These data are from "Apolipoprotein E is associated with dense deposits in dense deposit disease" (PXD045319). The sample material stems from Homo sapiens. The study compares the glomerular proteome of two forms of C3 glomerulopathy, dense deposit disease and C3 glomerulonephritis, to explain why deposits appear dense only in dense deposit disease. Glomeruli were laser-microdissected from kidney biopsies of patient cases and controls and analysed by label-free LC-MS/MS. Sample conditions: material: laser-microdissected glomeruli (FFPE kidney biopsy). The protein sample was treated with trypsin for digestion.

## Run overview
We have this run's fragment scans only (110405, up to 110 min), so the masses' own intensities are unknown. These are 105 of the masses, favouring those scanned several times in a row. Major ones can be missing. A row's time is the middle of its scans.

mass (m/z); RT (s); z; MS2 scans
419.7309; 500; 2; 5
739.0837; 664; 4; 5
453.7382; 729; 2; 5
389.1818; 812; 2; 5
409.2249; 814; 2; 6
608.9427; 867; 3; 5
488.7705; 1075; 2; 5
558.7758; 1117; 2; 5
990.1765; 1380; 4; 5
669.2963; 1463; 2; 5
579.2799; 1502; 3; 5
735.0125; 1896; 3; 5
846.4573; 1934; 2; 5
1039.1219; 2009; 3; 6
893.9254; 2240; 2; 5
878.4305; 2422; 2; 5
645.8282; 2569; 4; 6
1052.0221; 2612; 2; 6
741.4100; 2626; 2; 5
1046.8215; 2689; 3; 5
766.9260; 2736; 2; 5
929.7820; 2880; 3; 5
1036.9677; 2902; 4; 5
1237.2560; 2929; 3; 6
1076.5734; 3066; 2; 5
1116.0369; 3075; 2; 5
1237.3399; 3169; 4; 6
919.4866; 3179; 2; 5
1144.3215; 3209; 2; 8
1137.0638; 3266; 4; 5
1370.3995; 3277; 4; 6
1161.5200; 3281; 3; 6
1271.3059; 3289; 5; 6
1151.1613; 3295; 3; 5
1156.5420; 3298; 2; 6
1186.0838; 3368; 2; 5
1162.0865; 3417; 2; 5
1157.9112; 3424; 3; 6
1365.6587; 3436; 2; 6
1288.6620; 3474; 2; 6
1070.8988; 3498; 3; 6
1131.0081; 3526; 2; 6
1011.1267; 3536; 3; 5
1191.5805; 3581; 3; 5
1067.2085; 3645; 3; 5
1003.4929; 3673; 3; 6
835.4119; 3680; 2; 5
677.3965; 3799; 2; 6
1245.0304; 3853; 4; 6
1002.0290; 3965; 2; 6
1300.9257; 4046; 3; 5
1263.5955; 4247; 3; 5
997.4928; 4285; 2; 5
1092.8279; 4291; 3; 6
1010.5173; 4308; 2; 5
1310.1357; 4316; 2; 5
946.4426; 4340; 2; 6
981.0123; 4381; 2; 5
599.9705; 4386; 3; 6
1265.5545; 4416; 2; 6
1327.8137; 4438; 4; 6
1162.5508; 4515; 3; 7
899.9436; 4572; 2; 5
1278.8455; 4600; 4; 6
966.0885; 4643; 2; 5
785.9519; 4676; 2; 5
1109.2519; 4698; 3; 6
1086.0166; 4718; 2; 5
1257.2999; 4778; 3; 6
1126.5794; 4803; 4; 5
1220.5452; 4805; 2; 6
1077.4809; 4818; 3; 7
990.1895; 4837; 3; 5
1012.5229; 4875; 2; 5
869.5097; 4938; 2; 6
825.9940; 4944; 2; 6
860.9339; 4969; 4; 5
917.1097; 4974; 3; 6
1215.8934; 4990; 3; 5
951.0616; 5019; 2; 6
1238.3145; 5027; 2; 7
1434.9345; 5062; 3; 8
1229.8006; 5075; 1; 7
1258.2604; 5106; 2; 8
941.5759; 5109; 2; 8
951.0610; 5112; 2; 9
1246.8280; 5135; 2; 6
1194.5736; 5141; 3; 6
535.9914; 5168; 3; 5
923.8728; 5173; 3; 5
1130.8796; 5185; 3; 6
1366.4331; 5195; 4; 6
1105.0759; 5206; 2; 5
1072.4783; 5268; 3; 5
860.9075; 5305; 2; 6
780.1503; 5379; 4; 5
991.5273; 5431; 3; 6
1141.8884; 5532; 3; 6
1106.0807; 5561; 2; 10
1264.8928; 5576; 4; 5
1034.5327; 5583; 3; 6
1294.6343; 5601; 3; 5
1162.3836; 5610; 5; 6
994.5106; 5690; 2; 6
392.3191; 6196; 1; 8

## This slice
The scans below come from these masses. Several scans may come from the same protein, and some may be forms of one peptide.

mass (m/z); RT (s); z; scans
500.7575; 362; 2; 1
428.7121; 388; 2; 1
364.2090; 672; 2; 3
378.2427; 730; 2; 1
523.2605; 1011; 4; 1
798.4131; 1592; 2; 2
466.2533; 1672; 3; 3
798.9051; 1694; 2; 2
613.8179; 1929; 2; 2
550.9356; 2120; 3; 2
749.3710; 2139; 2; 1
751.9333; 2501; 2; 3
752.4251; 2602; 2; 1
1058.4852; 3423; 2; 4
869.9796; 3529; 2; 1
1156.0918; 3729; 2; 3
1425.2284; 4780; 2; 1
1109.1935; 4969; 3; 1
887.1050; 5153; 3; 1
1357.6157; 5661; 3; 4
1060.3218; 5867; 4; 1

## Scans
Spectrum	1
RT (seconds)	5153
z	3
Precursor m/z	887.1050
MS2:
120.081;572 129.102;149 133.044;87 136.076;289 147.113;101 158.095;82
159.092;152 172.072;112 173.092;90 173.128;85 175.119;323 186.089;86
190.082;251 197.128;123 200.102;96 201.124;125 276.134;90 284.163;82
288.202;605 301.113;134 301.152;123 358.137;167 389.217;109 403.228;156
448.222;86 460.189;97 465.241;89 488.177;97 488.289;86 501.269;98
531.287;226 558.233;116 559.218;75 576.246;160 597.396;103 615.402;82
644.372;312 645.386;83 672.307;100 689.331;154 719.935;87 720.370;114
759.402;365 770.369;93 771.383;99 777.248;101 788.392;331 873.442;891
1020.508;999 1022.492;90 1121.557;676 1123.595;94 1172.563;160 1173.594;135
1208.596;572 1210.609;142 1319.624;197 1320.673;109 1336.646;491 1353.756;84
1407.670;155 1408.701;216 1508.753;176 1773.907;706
Peak annotations: 175.12 (y1); 288.20 (y2); 403.23 (y3); 531.29 (y4); 644.37 (y5); 759.40 (y6); 873.44 (y7); 1020.51 (y8); 1121.56 (y9); 1208.60 (y10); 1336.65 (y11); 1407.67 (y12); 1508.75 (y13); 172.07 (b2); 301.11 (b3); 358.14 (b4); 576.25 (b6); 689.33 (b7); 788.39 (b8); 158.10 (y1-NH3); 1319.62 (y11-NH3); 488.18 (b5-NH3); 558.23 (b6-H2O); 559.22 (b6-NH3); 672.31 (b7-NH3); 173.09 (int. TA); 173.13 (int. SI-CO); 200.10 (int. AQ); 201.12 (int. SI); 276.13 (int. GFA); 301.15 (int. TAQ); 389.22 (int. GFAL); 120.08 (imm F); 136.08 (imm Y)
Peptide matches:
- NGQ[+0.9840]GFALVYSITAQSTFNDLQDLR 0.75
- N[+0.9840]GQGFALVYSITAQSTFNDLQDLR 0.25
Localization is not certain.
Protein: Ras-related protein Rap-1b (RAP1B, P61224) (or a close relative)

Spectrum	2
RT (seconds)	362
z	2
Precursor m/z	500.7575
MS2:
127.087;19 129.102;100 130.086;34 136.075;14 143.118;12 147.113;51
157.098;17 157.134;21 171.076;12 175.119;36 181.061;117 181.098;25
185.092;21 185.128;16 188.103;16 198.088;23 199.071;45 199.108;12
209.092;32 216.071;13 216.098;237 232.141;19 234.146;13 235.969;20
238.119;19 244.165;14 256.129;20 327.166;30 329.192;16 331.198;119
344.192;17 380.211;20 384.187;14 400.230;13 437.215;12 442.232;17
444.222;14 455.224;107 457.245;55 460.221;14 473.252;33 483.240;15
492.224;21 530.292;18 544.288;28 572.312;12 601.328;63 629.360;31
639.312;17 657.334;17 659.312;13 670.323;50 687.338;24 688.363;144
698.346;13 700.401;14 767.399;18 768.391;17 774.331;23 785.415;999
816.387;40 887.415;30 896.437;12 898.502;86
Peak annotations: 147.11 (y1); 234.15 (y2); 331.20 (y3); 530.29 (y5); 601.33 (y6); 688.36 (y7); 785.42 (y8); 457.25 (y9++); 216.10 (b2); 670.32 (b7); 129.10 (y1-H2O); 130.09 (y1-NH3); 442.23 (y4-NH3); 767.40 (y8-H2O); 768.39 (y8-NH3); 896.44 (y9-NH3); 198.09 (b2-H2O); 199.07 (b2-NH3); 188.10 (a2); 157.10 (int. PS-CO); 185.09 (int. PS); 238.12 (int. PSA-H2O); 256.13 (int. PSA); 327.17 (int. PSAA); 384.19 (int. QPSA); 455.22 (int. PSAAQ)
Peptide matches:
- SQPSAAQPSK 0.99
Protein: Synaptopodin-2 (SYNPO2, Q9UMS6)

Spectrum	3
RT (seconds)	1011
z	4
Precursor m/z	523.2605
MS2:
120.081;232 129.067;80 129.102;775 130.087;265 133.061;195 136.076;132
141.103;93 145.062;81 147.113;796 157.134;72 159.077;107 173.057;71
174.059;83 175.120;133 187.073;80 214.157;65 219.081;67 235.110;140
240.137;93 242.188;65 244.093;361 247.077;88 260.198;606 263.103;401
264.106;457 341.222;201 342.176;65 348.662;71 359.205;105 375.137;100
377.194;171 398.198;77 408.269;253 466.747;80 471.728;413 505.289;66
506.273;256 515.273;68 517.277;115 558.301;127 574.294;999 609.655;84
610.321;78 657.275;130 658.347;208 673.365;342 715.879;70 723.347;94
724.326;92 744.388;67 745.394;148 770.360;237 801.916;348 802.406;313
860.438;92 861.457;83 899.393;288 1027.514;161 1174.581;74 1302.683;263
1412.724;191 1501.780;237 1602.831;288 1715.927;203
Peak annotations: 175.12 (y1); 359.21 (y3); 517.28 (y5); 574.29 (y6); 673.37 (y7); 1174.58 (y11); 1302.68 (y12); 715.88 (y13++); 1501.78 (y14); 1602.83 (y15); 801.92 (y15++); 1715.93 (y16); 247.08 (b2); 375.14 (b3); 342.18 (y3-NH3); 1027.51 (y10-H2O); 1412.72 (y13-H2O); 770.36 (b7-H2O); 219.08 (a2)
Peptide matches:
- MDQITAQKEEDKVGGTPSR 0.99
Protein: Synaptopodin-2 (SYNPO2, Q9UMS6)

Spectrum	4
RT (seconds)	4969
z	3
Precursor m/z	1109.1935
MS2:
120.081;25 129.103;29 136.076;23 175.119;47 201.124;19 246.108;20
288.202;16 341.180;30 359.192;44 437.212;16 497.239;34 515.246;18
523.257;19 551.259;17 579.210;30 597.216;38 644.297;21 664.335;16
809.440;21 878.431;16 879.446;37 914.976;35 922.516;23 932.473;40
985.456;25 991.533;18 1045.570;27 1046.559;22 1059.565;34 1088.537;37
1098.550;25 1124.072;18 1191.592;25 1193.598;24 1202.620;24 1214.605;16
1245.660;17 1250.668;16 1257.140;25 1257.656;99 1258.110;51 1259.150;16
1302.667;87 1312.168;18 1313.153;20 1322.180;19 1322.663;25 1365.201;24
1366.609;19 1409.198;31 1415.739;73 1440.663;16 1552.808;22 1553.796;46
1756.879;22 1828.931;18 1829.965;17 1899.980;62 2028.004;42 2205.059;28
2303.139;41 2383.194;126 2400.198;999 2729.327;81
Peak annotations: 175.12 (y1); 288.20 (y2); 809.44 (y6); 922.52 (y7); 1059.57 (y8); 1302.67 (y10); 1415.74 (y11); 1552.81 (y12); 1756.88 (y14); 2028.00 (y17); 2303.14 (y20); 2400.20 (y21); 1257.14 (y22++); 2729.33 (y24); 1365.20 (y24++); 246.11 (b3); 359.19 (b4); 597.22 (b6); 2383.19 (y21-NH3); 1191.59 (y21-H2O++); 1313.15 (y23-NH3++); 341.18 (b4-H2O); 579.21 (b6-H2O); 120.08 (imm F); 136.08 (imm Y)
Peptide matches:
- SGTIC[+47.9847]SSELPGAFEAAGFHLNEHLYNMIIR 0.85
- another sequence or form 0.15
Protein: Calpain small subunit 1 (CAPNS1, P04632)

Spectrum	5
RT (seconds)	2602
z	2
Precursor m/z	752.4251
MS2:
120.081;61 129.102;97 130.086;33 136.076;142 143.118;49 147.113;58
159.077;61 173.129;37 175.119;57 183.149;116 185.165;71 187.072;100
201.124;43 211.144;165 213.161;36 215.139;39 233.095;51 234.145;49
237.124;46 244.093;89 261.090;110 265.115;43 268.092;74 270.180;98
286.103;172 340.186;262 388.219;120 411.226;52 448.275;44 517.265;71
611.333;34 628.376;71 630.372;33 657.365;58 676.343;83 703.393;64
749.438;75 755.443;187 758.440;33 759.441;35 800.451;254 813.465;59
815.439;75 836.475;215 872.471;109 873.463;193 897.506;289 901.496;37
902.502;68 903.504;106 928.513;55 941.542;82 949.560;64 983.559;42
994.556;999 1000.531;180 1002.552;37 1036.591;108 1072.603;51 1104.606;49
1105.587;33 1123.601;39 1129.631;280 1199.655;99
Peak annotations: 147.11 (y1); 234.15 (y2); 703.39 (y7); 800.45 (y8); 897.51 (y9); 994.56 (y10); 1123.60 (y11); 129.10 (y1-H2O); 130.09 (y1-NH3); 1105.59 (y11-H2O); 143.12 (a2); 340.19 (int. PLQ[+0.9840])
Peptide matches:
- AVPLQ[+0.9840]PPPPLTSASK 0.95
Protein: Laminin subunit alpha-5 (LAMA5, O15230)

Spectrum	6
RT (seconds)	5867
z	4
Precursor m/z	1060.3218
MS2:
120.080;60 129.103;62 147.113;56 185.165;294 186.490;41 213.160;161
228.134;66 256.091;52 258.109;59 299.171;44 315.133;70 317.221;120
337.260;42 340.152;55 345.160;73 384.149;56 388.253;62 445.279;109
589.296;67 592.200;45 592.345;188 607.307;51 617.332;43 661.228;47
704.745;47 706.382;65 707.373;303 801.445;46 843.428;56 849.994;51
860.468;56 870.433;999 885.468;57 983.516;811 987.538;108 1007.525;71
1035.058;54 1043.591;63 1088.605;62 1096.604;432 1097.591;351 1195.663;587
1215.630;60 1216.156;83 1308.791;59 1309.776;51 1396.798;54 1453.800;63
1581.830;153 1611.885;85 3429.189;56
Peak annotations: 147.11 (y1); 317.22 (y3); 388.25 (y4); 445.28 (y5); 592.35 (y6); 707.37 (y7); 870.43 (y8); 983.52 (y9); 1096.60 (y10); 1195.66 (y11); 1581.83 (y15); 213.16 (b2); 607.31 (b6); 706.38 (b7); 1043.59 (b18++); 1215.63 (b21++); 129.10 (y1-H2O); 589.30 (b6-H2O); 801.45 (b8-H2O); 1035.06 (b18-NH3++); 185.17 (a2); 228.13 (int. VQ); 258.11 (int. QE); 299.17 (int. AVQ); 345.16 (int. C[+57.0215]LA); 120.08 (imm F)
Peptide matches:
- LVSYSGVLFFLKQQSQFLC[+57.0215]LAVQEGSLVLLYDFGAGLK 0.90
Protein: Laminin subunit alpha-5 (LAMA5, O15230)

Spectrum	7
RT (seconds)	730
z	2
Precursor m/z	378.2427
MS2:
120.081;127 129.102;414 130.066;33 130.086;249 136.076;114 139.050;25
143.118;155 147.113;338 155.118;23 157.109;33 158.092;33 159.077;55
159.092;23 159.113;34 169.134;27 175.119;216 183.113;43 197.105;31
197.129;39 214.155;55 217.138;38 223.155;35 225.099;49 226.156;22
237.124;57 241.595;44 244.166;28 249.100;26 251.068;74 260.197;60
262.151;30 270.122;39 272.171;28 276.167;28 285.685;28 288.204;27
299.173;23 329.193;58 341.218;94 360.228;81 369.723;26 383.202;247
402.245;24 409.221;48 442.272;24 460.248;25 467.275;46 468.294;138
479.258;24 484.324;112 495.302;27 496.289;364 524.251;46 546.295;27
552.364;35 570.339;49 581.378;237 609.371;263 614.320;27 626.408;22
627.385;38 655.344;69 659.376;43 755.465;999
Peak annotations: 147.11 (y1); 260.20 (y2); 627.39 (y6); 226.16 (b2); 496.29 (b5); 609.37 (b6); 129.10 (y1-H2O); 130.09 (y1-NH3); 479.26 (b5-NH3); 468.29 (a5); 581.38 (a6)
Peptide matches:
- KPGNVLK 0.80
- another sequence or form 0.20
Protein: Neuropilin-1 (NRP1, O14786), if the peptide is right

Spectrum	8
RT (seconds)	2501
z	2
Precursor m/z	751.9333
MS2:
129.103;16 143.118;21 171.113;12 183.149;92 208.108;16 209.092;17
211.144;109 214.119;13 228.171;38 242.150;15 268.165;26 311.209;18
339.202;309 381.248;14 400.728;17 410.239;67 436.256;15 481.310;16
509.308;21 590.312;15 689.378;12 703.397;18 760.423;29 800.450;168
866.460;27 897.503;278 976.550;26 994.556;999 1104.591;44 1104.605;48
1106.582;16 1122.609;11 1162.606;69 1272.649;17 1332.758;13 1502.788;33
Relative to scan 5, this peptide measures about 0.98 Da lighter. Shared peaks include that scan's y7, y8 and y10. Moved by the same mass: scan 5's y11 to 1122.61.
Peak annotations: 703.40 (y7); 800.45 (y8); 400.73 (y8++); 994.56 (y10); 1122.61 (y11); 1332.76 (y13); 171.11 (b2); 268.17 (b3); 381.25 (b4); 509.31 (b5); 129.10 (y1-H2O); 976.55 (y10-H2O); 1104.61 (y11-H2O); 143.12 (a2); 481.31 (a5); 183.15 (int. PL-CO); 211.14 (int. PL); 242.15 (int. LQ); 339.20 (int. PLQ); 436.26 (int. PLQP)
Peptide matches:
- AVPLQPPPPLTSASK 0.99
Protein: Laminin subunit alpha-5 (LAMA5, O15230)

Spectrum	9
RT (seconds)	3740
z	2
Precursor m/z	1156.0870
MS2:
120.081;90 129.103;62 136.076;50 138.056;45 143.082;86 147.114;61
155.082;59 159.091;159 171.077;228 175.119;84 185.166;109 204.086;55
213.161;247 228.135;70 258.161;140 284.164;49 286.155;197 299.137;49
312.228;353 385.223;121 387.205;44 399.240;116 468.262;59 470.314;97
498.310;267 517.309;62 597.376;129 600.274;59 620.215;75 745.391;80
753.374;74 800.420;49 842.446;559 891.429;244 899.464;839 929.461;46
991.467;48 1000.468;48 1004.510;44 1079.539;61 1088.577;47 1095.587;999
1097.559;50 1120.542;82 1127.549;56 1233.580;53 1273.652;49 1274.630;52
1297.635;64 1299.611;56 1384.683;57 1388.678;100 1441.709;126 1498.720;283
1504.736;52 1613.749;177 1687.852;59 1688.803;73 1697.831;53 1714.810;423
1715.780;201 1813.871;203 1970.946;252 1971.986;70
Peak annotations: 147.11 (y1); 745.39 (y6); 842.45 (y7); 899.46 (y8); 1095.59 (y10); 1297.64 (y12); 1384.68 (y13); 1441.71 (y14); 1498.72 (y15); 1613.75 (y16); 1714.81 (y17); 1813.87 (y18); 1000.47 (y19++); 213.16 (b2); 312.23 (b3); 498.31 (b4); 597.38 (b5); 129.10 (y1-H2O); 991.47 (y19-H2O++); 1097.56 (y21-H2O++); 185.17 (a2); 470.31 (a4); 155.08 (int. GP); 258.16 (int. VW-CO); 286.16 (int. VW); 385.22 (int. VWV); 387.21 (int. WVT); 399.24 (int. LVW); 159.09 (imm W)
Peptide matches:
- VLVWVTDGGSSDPVGPPMQELK 0.99
Protein: von Willebrand factor A domain-containing protein 1 (VWA1, Q6PCB0)

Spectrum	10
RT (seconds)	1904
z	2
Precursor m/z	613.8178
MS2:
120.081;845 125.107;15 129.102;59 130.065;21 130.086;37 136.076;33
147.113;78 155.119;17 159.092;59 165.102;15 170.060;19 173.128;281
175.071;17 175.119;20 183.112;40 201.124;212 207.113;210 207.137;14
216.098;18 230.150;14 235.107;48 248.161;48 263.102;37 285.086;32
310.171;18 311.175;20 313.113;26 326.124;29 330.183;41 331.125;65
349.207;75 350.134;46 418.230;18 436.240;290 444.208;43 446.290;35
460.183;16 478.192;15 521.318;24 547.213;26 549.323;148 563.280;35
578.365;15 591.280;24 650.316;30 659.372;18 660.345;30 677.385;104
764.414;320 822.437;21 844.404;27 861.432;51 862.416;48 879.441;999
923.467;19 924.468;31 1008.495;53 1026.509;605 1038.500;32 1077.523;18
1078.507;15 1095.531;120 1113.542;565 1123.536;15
Peak annotations: 147.11 (y1); 248.16 (y2); 349.21 (y3); 436.24 (y4); 549.32 (y5); 677.39 (y6); 764.41 (y7); 879.44 (y8); 1026.51 (y9); 1113.54 (y10); 201.12 (b2); 129.10 (y1-H2O); 130.09 (y1-NH3); 230.15 (y2-H2O); 418.23 (y4-H2O); 659.37 (y6-H2O); 861.43 (y8-H2O); 862.42 (y8-NH3); 1008.50 (y9-H2O); 1095.53 (y10-H2O); 183.11 (b2-H2O); 330.18 (b3-H2O); 173.13 (a2); 207.11 (int. SF-CO); 216.10 (int. SQ); 235.11 (int. SF); 263.10 (int. FD); 313.11 (int. DSQ-H2O); 331.13 (int. DSQ); 350.13 (int. SFD); 444.21 (int. DSQI); 478.19 (int. FDSQ); 120.08 (imm F)
Peptide matches:
- ISFDSQISTTK 0.99
Protein: Laminin subunit alpha-5 (LAMA5, O15230)

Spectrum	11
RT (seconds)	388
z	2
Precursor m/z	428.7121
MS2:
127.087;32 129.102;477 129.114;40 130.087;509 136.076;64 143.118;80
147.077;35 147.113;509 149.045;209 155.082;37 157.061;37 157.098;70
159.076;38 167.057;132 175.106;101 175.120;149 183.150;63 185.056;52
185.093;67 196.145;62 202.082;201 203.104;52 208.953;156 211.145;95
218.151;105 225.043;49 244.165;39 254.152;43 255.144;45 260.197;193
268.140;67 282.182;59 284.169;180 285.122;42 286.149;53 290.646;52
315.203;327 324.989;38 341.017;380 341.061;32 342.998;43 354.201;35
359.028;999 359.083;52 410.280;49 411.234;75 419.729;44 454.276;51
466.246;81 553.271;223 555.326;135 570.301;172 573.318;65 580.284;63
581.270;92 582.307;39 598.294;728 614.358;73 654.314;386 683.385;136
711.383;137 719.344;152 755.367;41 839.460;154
Peak annotations: 175.12 (y1); 466.25 (y3); 553.27 (y4); 654.31 (y5); 755.37 (y6); 203.10 (b2); 286.15 (y2-NH3); 268.14 (y4-H2O++); 185.09 (b2-H2O); 175.11 (a2); 129.11 (imm R); 136.08 (imm Y)
Peptide matches:
- TTTSYQR 0.90
Protein: Synaptopodin-2 (SYNPO2, Q9UMS6)

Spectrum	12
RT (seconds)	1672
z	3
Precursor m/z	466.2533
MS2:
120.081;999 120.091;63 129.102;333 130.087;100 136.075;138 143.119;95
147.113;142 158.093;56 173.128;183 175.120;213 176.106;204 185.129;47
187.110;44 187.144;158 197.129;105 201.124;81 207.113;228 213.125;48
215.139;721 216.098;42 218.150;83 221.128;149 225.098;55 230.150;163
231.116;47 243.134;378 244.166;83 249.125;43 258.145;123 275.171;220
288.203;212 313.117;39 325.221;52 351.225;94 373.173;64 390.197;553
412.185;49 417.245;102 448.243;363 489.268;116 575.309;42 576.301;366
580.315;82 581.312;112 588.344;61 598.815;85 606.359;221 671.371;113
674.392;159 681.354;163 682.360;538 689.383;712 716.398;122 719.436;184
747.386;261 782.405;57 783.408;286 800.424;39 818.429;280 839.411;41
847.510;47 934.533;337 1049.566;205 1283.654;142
Against scan 10, the neutral mass is about 170.12 Da heavier. Recurring here: scan 10's b2. Moved by the same mass: that scan's y4 to 606.36 (y5 here), y5 to 719.44 (y6 here), y6 to 847.51 (y7 here), y7 to 934.53 (y8 here), y8 to 1049.57 (y9 here).
Peak annotations: 175.12 (y1); 606.36 (y5); 719.44 (y6); 847.51 (y7); 934.53 (y8); 1049.57 (y9); 598.82 (y10++); 1283.65 (y11); 201.12 (b2); 158.09 (y1-NH3); 588.34 (y5-H2O); 351.23 (y6-H2O++); 173.13 (a2); 120.08 (imm F)
Peptide matches:
- ISFDSQISTTK[+14.0157]R 0.85
- another sequence or form 0.15
Protein: Laminin subunit alpha-5 (LAMA5, O15230)

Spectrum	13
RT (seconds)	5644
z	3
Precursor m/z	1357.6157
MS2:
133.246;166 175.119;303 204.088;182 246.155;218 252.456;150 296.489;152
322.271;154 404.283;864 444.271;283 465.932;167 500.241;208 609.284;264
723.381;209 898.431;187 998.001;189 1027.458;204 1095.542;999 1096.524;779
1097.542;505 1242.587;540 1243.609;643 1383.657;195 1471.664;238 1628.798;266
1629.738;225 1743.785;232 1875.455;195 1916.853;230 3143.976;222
Peak annotations: 175.12 (y1); 246.16 (y2); 609.28 (y5); 1095.54 (y9); 1242.59 (y10); 1628.80 (y14); 1743.79 (y15); 500.24 (b5); 898.43 (b9); 1027.46 (b10); 1383.66 (b13)
Peptide matches:
- SLGQNPTEAELQDMINEVDADGN[+0.9840]GTIDFPEFLTMMAR 0.35
- another sequence or form 0.65
Protein: Calmodulin-1 (CALM1, P0DP23), if the peptide is right

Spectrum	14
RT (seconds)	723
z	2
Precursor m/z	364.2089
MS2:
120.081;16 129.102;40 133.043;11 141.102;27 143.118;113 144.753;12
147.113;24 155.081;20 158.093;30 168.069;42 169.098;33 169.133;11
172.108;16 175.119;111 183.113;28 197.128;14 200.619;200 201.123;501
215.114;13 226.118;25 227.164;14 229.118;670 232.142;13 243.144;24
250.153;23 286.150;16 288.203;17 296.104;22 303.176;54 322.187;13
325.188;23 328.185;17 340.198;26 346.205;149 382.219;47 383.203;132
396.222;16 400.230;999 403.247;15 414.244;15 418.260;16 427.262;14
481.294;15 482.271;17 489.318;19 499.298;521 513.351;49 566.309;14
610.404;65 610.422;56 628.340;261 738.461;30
Peak annotations: 175.12 (y1); 232.14 (y2); 303.18 (y3); 400.23 (y4); 200.62 (y4++); 499.30 (y5); 250.15 (y5++); 628.34 (y6); 229.12 (b2); 328.19 (b3); 158.09 (y1-NH3); 215.11 (y2-NH3); 286.15 (y3-NH3); 382.22 (y4-H2O); 383.20 (y4-NH3); 482.27 (y5-NH3); 201.12 (a2); 141.10 (int. PA-CO); 169.10 (int. PA); 169.13 (int. VP-CO); 197.13 (int. VP); 226.12 (int. PAG); 325.19 (int. VPAG)
Peptide matches:
- VEVPAGR 0.99
Protein: von Willebrand factor A domain-containing protein 1 (VWA1, Q6PCB0) (or a close relative)

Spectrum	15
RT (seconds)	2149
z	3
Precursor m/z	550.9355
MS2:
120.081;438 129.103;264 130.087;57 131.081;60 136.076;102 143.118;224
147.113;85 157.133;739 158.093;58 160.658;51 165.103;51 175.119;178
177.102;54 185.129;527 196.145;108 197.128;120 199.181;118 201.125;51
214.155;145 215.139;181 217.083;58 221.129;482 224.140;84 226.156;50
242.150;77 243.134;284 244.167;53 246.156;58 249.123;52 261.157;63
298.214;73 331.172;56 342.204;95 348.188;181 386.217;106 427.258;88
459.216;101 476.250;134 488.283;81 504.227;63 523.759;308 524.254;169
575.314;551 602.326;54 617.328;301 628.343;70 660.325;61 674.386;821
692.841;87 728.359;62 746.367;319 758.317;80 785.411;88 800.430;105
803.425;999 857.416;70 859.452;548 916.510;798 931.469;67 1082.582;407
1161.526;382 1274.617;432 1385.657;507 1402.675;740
Peak annotations: -
Peptide matches: unassigned

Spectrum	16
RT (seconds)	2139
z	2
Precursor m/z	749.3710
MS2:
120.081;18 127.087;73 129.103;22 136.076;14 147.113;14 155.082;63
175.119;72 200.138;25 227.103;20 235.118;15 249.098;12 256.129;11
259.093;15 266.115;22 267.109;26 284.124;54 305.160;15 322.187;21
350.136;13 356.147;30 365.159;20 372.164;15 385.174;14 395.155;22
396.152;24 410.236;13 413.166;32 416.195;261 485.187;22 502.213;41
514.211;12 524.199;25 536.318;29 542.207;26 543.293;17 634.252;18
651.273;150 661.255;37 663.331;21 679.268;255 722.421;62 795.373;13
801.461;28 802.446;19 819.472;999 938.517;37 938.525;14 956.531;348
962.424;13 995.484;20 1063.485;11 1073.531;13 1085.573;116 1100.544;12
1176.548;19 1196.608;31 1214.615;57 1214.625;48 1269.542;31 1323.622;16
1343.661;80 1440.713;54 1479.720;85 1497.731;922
Peak annotations: 175.12 (y1); 322.19 (y2); 536.32 (y4); 722.42 (y6); 819.47 (y7); 410.24 (y7++); 956.53 (y8); 1085.57 (y9); 543.29 (y9++); 1214.62 (y10); 1343.66 (y11); 1440.71 (y12); 155.08 (b2); 284.12 (b3); 413.17 (b4); 542.21 (b5); 679.27 (b6); 962.42 (b9); 1176.55 (b11); 1323.62 (b12); 305.16 (y2-NH3); 801.46 (y7-H2O); 802.45 (y7-NH3); 938.52 (y8-H2O); 1196.61 (y10-H2O); 663.33 (y11-H2O++); 266.12 (b3-H2O); 395.16 (b4-H2O); 524.20 (b5-H2O); 661.26 (b6-H2O); 127.09 (a2); 256.13 (a3); 385.17 (a4); 514.21 (a5); 651.27 (a6); 1497.73 (prec); 227.10 (int. PE); 235.12 (int. HP); 249.10 (int. EH-H2O); 259.09 (int. EE); 267.11 (int. EH); 356.15 (int. PEE); 396.15 (int. EEH); 485.19 (int. PEEE); 120.08 (imm F)
Peptide matches:
- GPEEEHPSVTLFR 0.99
Protein: Aminoacylase-1 (ACY1, Q03154)

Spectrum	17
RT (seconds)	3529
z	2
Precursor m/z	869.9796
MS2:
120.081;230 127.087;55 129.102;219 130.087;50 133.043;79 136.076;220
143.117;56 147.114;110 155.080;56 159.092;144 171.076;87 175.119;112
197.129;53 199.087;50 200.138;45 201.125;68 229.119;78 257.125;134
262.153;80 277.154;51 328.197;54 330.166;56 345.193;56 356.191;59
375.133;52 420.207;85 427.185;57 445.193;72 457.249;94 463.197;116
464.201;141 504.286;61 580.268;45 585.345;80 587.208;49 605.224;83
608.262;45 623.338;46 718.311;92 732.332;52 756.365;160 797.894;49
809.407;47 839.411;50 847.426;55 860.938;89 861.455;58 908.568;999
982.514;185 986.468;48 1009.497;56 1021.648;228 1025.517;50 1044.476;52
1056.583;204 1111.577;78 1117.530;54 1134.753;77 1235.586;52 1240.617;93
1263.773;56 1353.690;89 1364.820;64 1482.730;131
Peak annotations: 175.12 (y1); 457.25 (y4); 585.35 (y5); 908.57 (y8); 1021.65 (y9); 1263.77 (y11); 1364.82 (y12); 375.13 (b3); 605.22 (b5); 718.31 (b6); 587.21 (b5-H2O); 861.46 (prec-NH3++); 133.04 (imm C(cam))
Peptide matches:
- DVC[+57.0215]TELLPLIKPQGR 0.99
Protein: Carbonyl reductase [NADPH] 1 (CBR1, P16152)

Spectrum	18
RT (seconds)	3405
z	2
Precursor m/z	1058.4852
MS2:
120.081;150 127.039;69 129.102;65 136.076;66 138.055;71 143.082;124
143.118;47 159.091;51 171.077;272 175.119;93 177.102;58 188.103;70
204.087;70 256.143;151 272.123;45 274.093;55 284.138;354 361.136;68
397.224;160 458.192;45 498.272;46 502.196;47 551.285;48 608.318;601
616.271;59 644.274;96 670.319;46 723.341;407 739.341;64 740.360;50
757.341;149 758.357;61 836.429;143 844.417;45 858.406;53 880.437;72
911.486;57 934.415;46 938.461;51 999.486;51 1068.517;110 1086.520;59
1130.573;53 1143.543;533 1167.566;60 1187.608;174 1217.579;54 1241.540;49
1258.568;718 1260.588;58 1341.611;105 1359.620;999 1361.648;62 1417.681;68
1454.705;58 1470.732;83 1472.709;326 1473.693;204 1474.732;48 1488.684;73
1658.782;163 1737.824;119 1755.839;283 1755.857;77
Peak annotations: 175.12 (y1); 551.29 (y5); 608.32 (y6); 723.34 (y7); 836.43 (y8); 999.49 (y9); 1086.52 (y10); 1143.54 (y11); 1258.57 (y12); 1359.62 (y13); 1472.71 (y14); 1658.78 (y15); 1755.84 (y16); 361.14 (b4); 458.19 (b5); 644.27 (b6); 757.34 (b7); 858.41 (b8); 1068.52 (y10-H2O); 1241.54 (y12-NH3); 1341.61 (y13-H2O); 1454.71 (y14-H2O); 1737.82 (y16-H2O); 171.08 (b2-H2O); 739.34 (b7-H2O); 616.27 (a6); 256.14 (int. PW-CO); 284.14 (int. PW); 397.22 (int. PWL); 498.27 (int. PWLT); 670.32 (int. PWLTDG); 120.08 (imm F); 136.08 (imm Y); 159.09 (imm W)
Peptide matches:
- STGDPWLTDGSYLDGTGFAR 0.99
Protein: Laminin subunit alpha-5 (LAMA5, O15230)

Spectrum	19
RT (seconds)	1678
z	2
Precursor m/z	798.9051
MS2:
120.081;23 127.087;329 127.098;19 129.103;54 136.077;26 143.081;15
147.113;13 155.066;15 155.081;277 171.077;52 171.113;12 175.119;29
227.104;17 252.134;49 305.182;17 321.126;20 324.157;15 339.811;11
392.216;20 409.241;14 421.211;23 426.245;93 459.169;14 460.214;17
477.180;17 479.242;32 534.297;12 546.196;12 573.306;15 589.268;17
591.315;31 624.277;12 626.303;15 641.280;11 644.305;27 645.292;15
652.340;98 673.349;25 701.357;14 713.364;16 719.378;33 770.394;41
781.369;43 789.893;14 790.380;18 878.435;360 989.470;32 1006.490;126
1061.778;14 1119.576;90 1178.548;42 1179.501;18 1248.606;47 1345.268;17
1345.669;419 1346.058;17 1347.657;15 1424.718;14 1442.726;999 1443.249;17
Peak annotations: 175.12 (y1); 426.25 (y4); 652.34 (y6); 781.37 (y7); 878.44 (y8); 1006.49 (y9); 1119.58 (y10); 1248.61 (y11); 1345.67 (y12); 673.35 (y12++); 1442.73 (y13); 770.39 (y14++); 155.08 (b2); 252.13 (b3); 591.32 (b6); 719.38 (b7); 989.47 (y9-NH3); 1424.72 (y13-H2O); 713.36 (y13-NH3++); 460.21 (b5-H2O); 573.31 (b6-H2O); 701.36 (b7-H2O); 127.09 (a2); 789.89 (prec-H2O++); 790.38 (prec-NH3++); 227.10 (int. PE); 324.16 (int. PPE); 421.21 (int. PPPE)
Peptide matches:
- GPPPELQPQ[+0.9840]PEGPPR 0.99
Protein: Laminin subunit alpha-5 (LAMA5, O15230)

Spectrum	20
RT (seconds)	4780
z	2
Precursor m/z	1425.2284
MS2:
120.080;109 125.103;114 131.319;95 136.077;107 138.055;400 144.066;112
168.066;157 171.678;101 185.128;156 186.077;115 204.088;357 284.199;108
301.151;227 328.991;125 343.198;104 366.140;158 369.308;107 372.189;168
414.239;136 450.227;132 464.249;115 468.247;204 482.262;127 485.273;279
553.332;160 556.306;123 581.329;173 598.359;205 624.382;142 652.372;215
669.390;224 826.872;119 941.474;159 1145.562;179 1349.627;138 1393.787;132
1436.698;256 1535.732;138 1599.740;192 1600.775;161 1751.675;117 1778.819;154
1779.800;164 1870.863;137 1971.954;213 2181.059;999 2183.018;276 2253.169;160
Peak annotations: 941.47 (y9); 1145.56 (y11); 1349.63 (y13); 1436.70 (y14); 1599.74 (y15); 2181.06 (y21); 185.13 (b2); 598.36 (b6); 669.39 (b7); 482.26 (b5-NH3); 581.33 (b6-NH3); 652.37 (b7-NH3); 301.15 (int. SNV); 372.19 (int. SNVA); 120.08 (imm F); 136.08 (imm Y)
Peptide matches:
- LALSNVAPLTGNVYSGFGFHSAQDSALL 0.90
Protein: Laminin subunit alpha-5 (LAMA5, O15230)

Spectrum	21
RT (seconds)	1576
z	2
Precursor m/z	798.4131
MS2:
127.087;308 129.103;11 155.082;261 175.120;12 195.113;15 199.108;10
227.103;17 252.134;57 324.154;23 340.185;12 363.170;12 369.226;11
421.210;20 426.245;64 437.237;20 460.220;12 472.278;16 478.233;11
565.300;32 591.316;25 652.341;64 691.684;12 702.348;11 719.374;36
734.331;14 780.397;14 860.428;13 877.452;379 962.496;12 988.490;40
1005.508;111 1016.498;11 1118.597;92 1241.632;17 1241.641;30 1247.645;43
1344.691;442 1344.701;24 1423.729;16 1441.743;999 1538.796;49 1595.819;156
Relative to scan 19, this peptide measures about 0.98 Da lighter. Shared peaks include scan 19's b2, b3, b6, b7, y1, y4 and y6. Shifted by that mass: scan 19's y7 to 780.40, y8 to 877.45, y9 to 1005.51, y10 to 1118.60, y11 to 1247.65.
Peak annotations: 175.12 (y1); 369.23 (y3); 426.25 (y4); 652.34 (y6); 780.40 (y7); 877.45 (y8); 1005.51 (y9); 1118.60 (y10); 1247.65 (y11); 1344.69 (y12); 1441.74 (y13); 1538.80 (y14); 155.08 (b2); 252.13 (b3); 478.23 (b5); 591.32 (b6); 719.37 (b7); 860.43 (y8-NH3); 988.49 (y9-NH3); 1423.73 (y13-H2O); 460.22 (b5-H2O); 702.35 (b7-NH3); 127.09 (a2); 1595.82 (prec); 195.11 (int. PP); 199.11 (int. PE-CO); 227.10 (int. PE); 324.15 (int. PPE); 340.19 (int. PEL); 421.21 (int. PPPE); 437.24 (int. PPEL); 565.30 (int. PPELQ)
Peptide matches:
- GPPPELQPQPEGPPR 0.99
Protein: Laminin subunit alpha-5 (LAMA5, O15230)

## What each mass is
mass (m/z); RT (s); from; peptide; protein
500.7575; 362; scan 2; SQPSAAQPSK; SYNPO2
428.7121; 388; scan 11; TTTSYQR; SYNPO2
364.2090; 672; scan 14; VEVPAGR; VWA1 (or a close relative)
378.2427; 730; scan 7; KPGNVLK (uncertain); NRP1, if the peptide is right
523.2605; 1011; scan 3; MDQITAQKEEDKVGGTPSR; SYNPO2
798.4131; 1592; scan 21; GPPPELQPQPEGPPR; LAMA5
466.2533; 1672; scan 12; ISFDSQISTTK[+14.0157]R; LAMA5
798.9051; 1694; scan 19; GPPPELQPQ[+0.9840]PEGPPR; LAMA5
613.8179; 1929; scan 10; ISFDSQISTTK; LAMA5
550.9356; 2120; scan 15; unknown; -
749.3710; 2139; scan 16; GPEEEHPSVTLFR; ACY1
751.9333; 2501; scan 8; AVPLQPPPPLTSASK; LAMA5
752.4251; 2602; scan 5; AVPLQ[+0.9840]PPPPLTSASK; LAMA5
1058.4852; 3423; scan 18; STGDPWLTDGSYLDGTGFAR; LAMA5
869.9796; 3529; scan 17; DVC[+57.0215]TELLPLIKPQGR; CBR1
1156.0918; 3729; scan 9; VLVWVTDGGSSDPVGPPMQELK; VWA1
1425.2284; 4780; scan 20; LALSNVAPLTGNVYSGFGFHSAQDSALL; LAMA5
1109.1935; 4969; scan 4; SGTIC[+47.9847]SSELPGAFEAAGFHLNEHLYNMIIR; CAPNS1
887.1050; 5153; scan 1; NGQ[+0.9840]GFALVYSITAQSTFNDLQDLR (site uncertain); RAP1B (or a close relative)
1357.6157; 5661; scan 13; SLGQNPTEAELQDMINEVDADGN[+0.9840]GTIDFPEFLTMMAR (only a guess); CALM1, if the peptide is right
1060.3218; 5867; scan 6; LVSYSGVLFFLKQQSQFLC[+57.0215]LAVQEGSLVLLYDFGAGLK; LAMA5

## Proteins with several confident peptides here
- Scans 2, 3 and 11: 3 peptides of Synaptopodin-2 (SYNPO2, Q9UMS6). These scans cover residues 502-520, 532-538 and 940-949 of its 1093 residues.
- Scans 5, 6, 8, 10, 12, 18, 19, 20 and 21: 7 peptides of Laminin subunit alpha-5 (LAMA5, O15230). These scans cover residues 2934-2965, 2972-3009, 3011-3025, 3135-3162 and 3229-3243 of its 3695 residues.
- Scans 9 and 14: 2 peptides of von Willebrand factor A domain-containing protein 1 (VWA1, Q6PCB0). These scans cover residues 138-159 and 379-385 of its 445 residues. 1 of the peptides could also come from a close relative.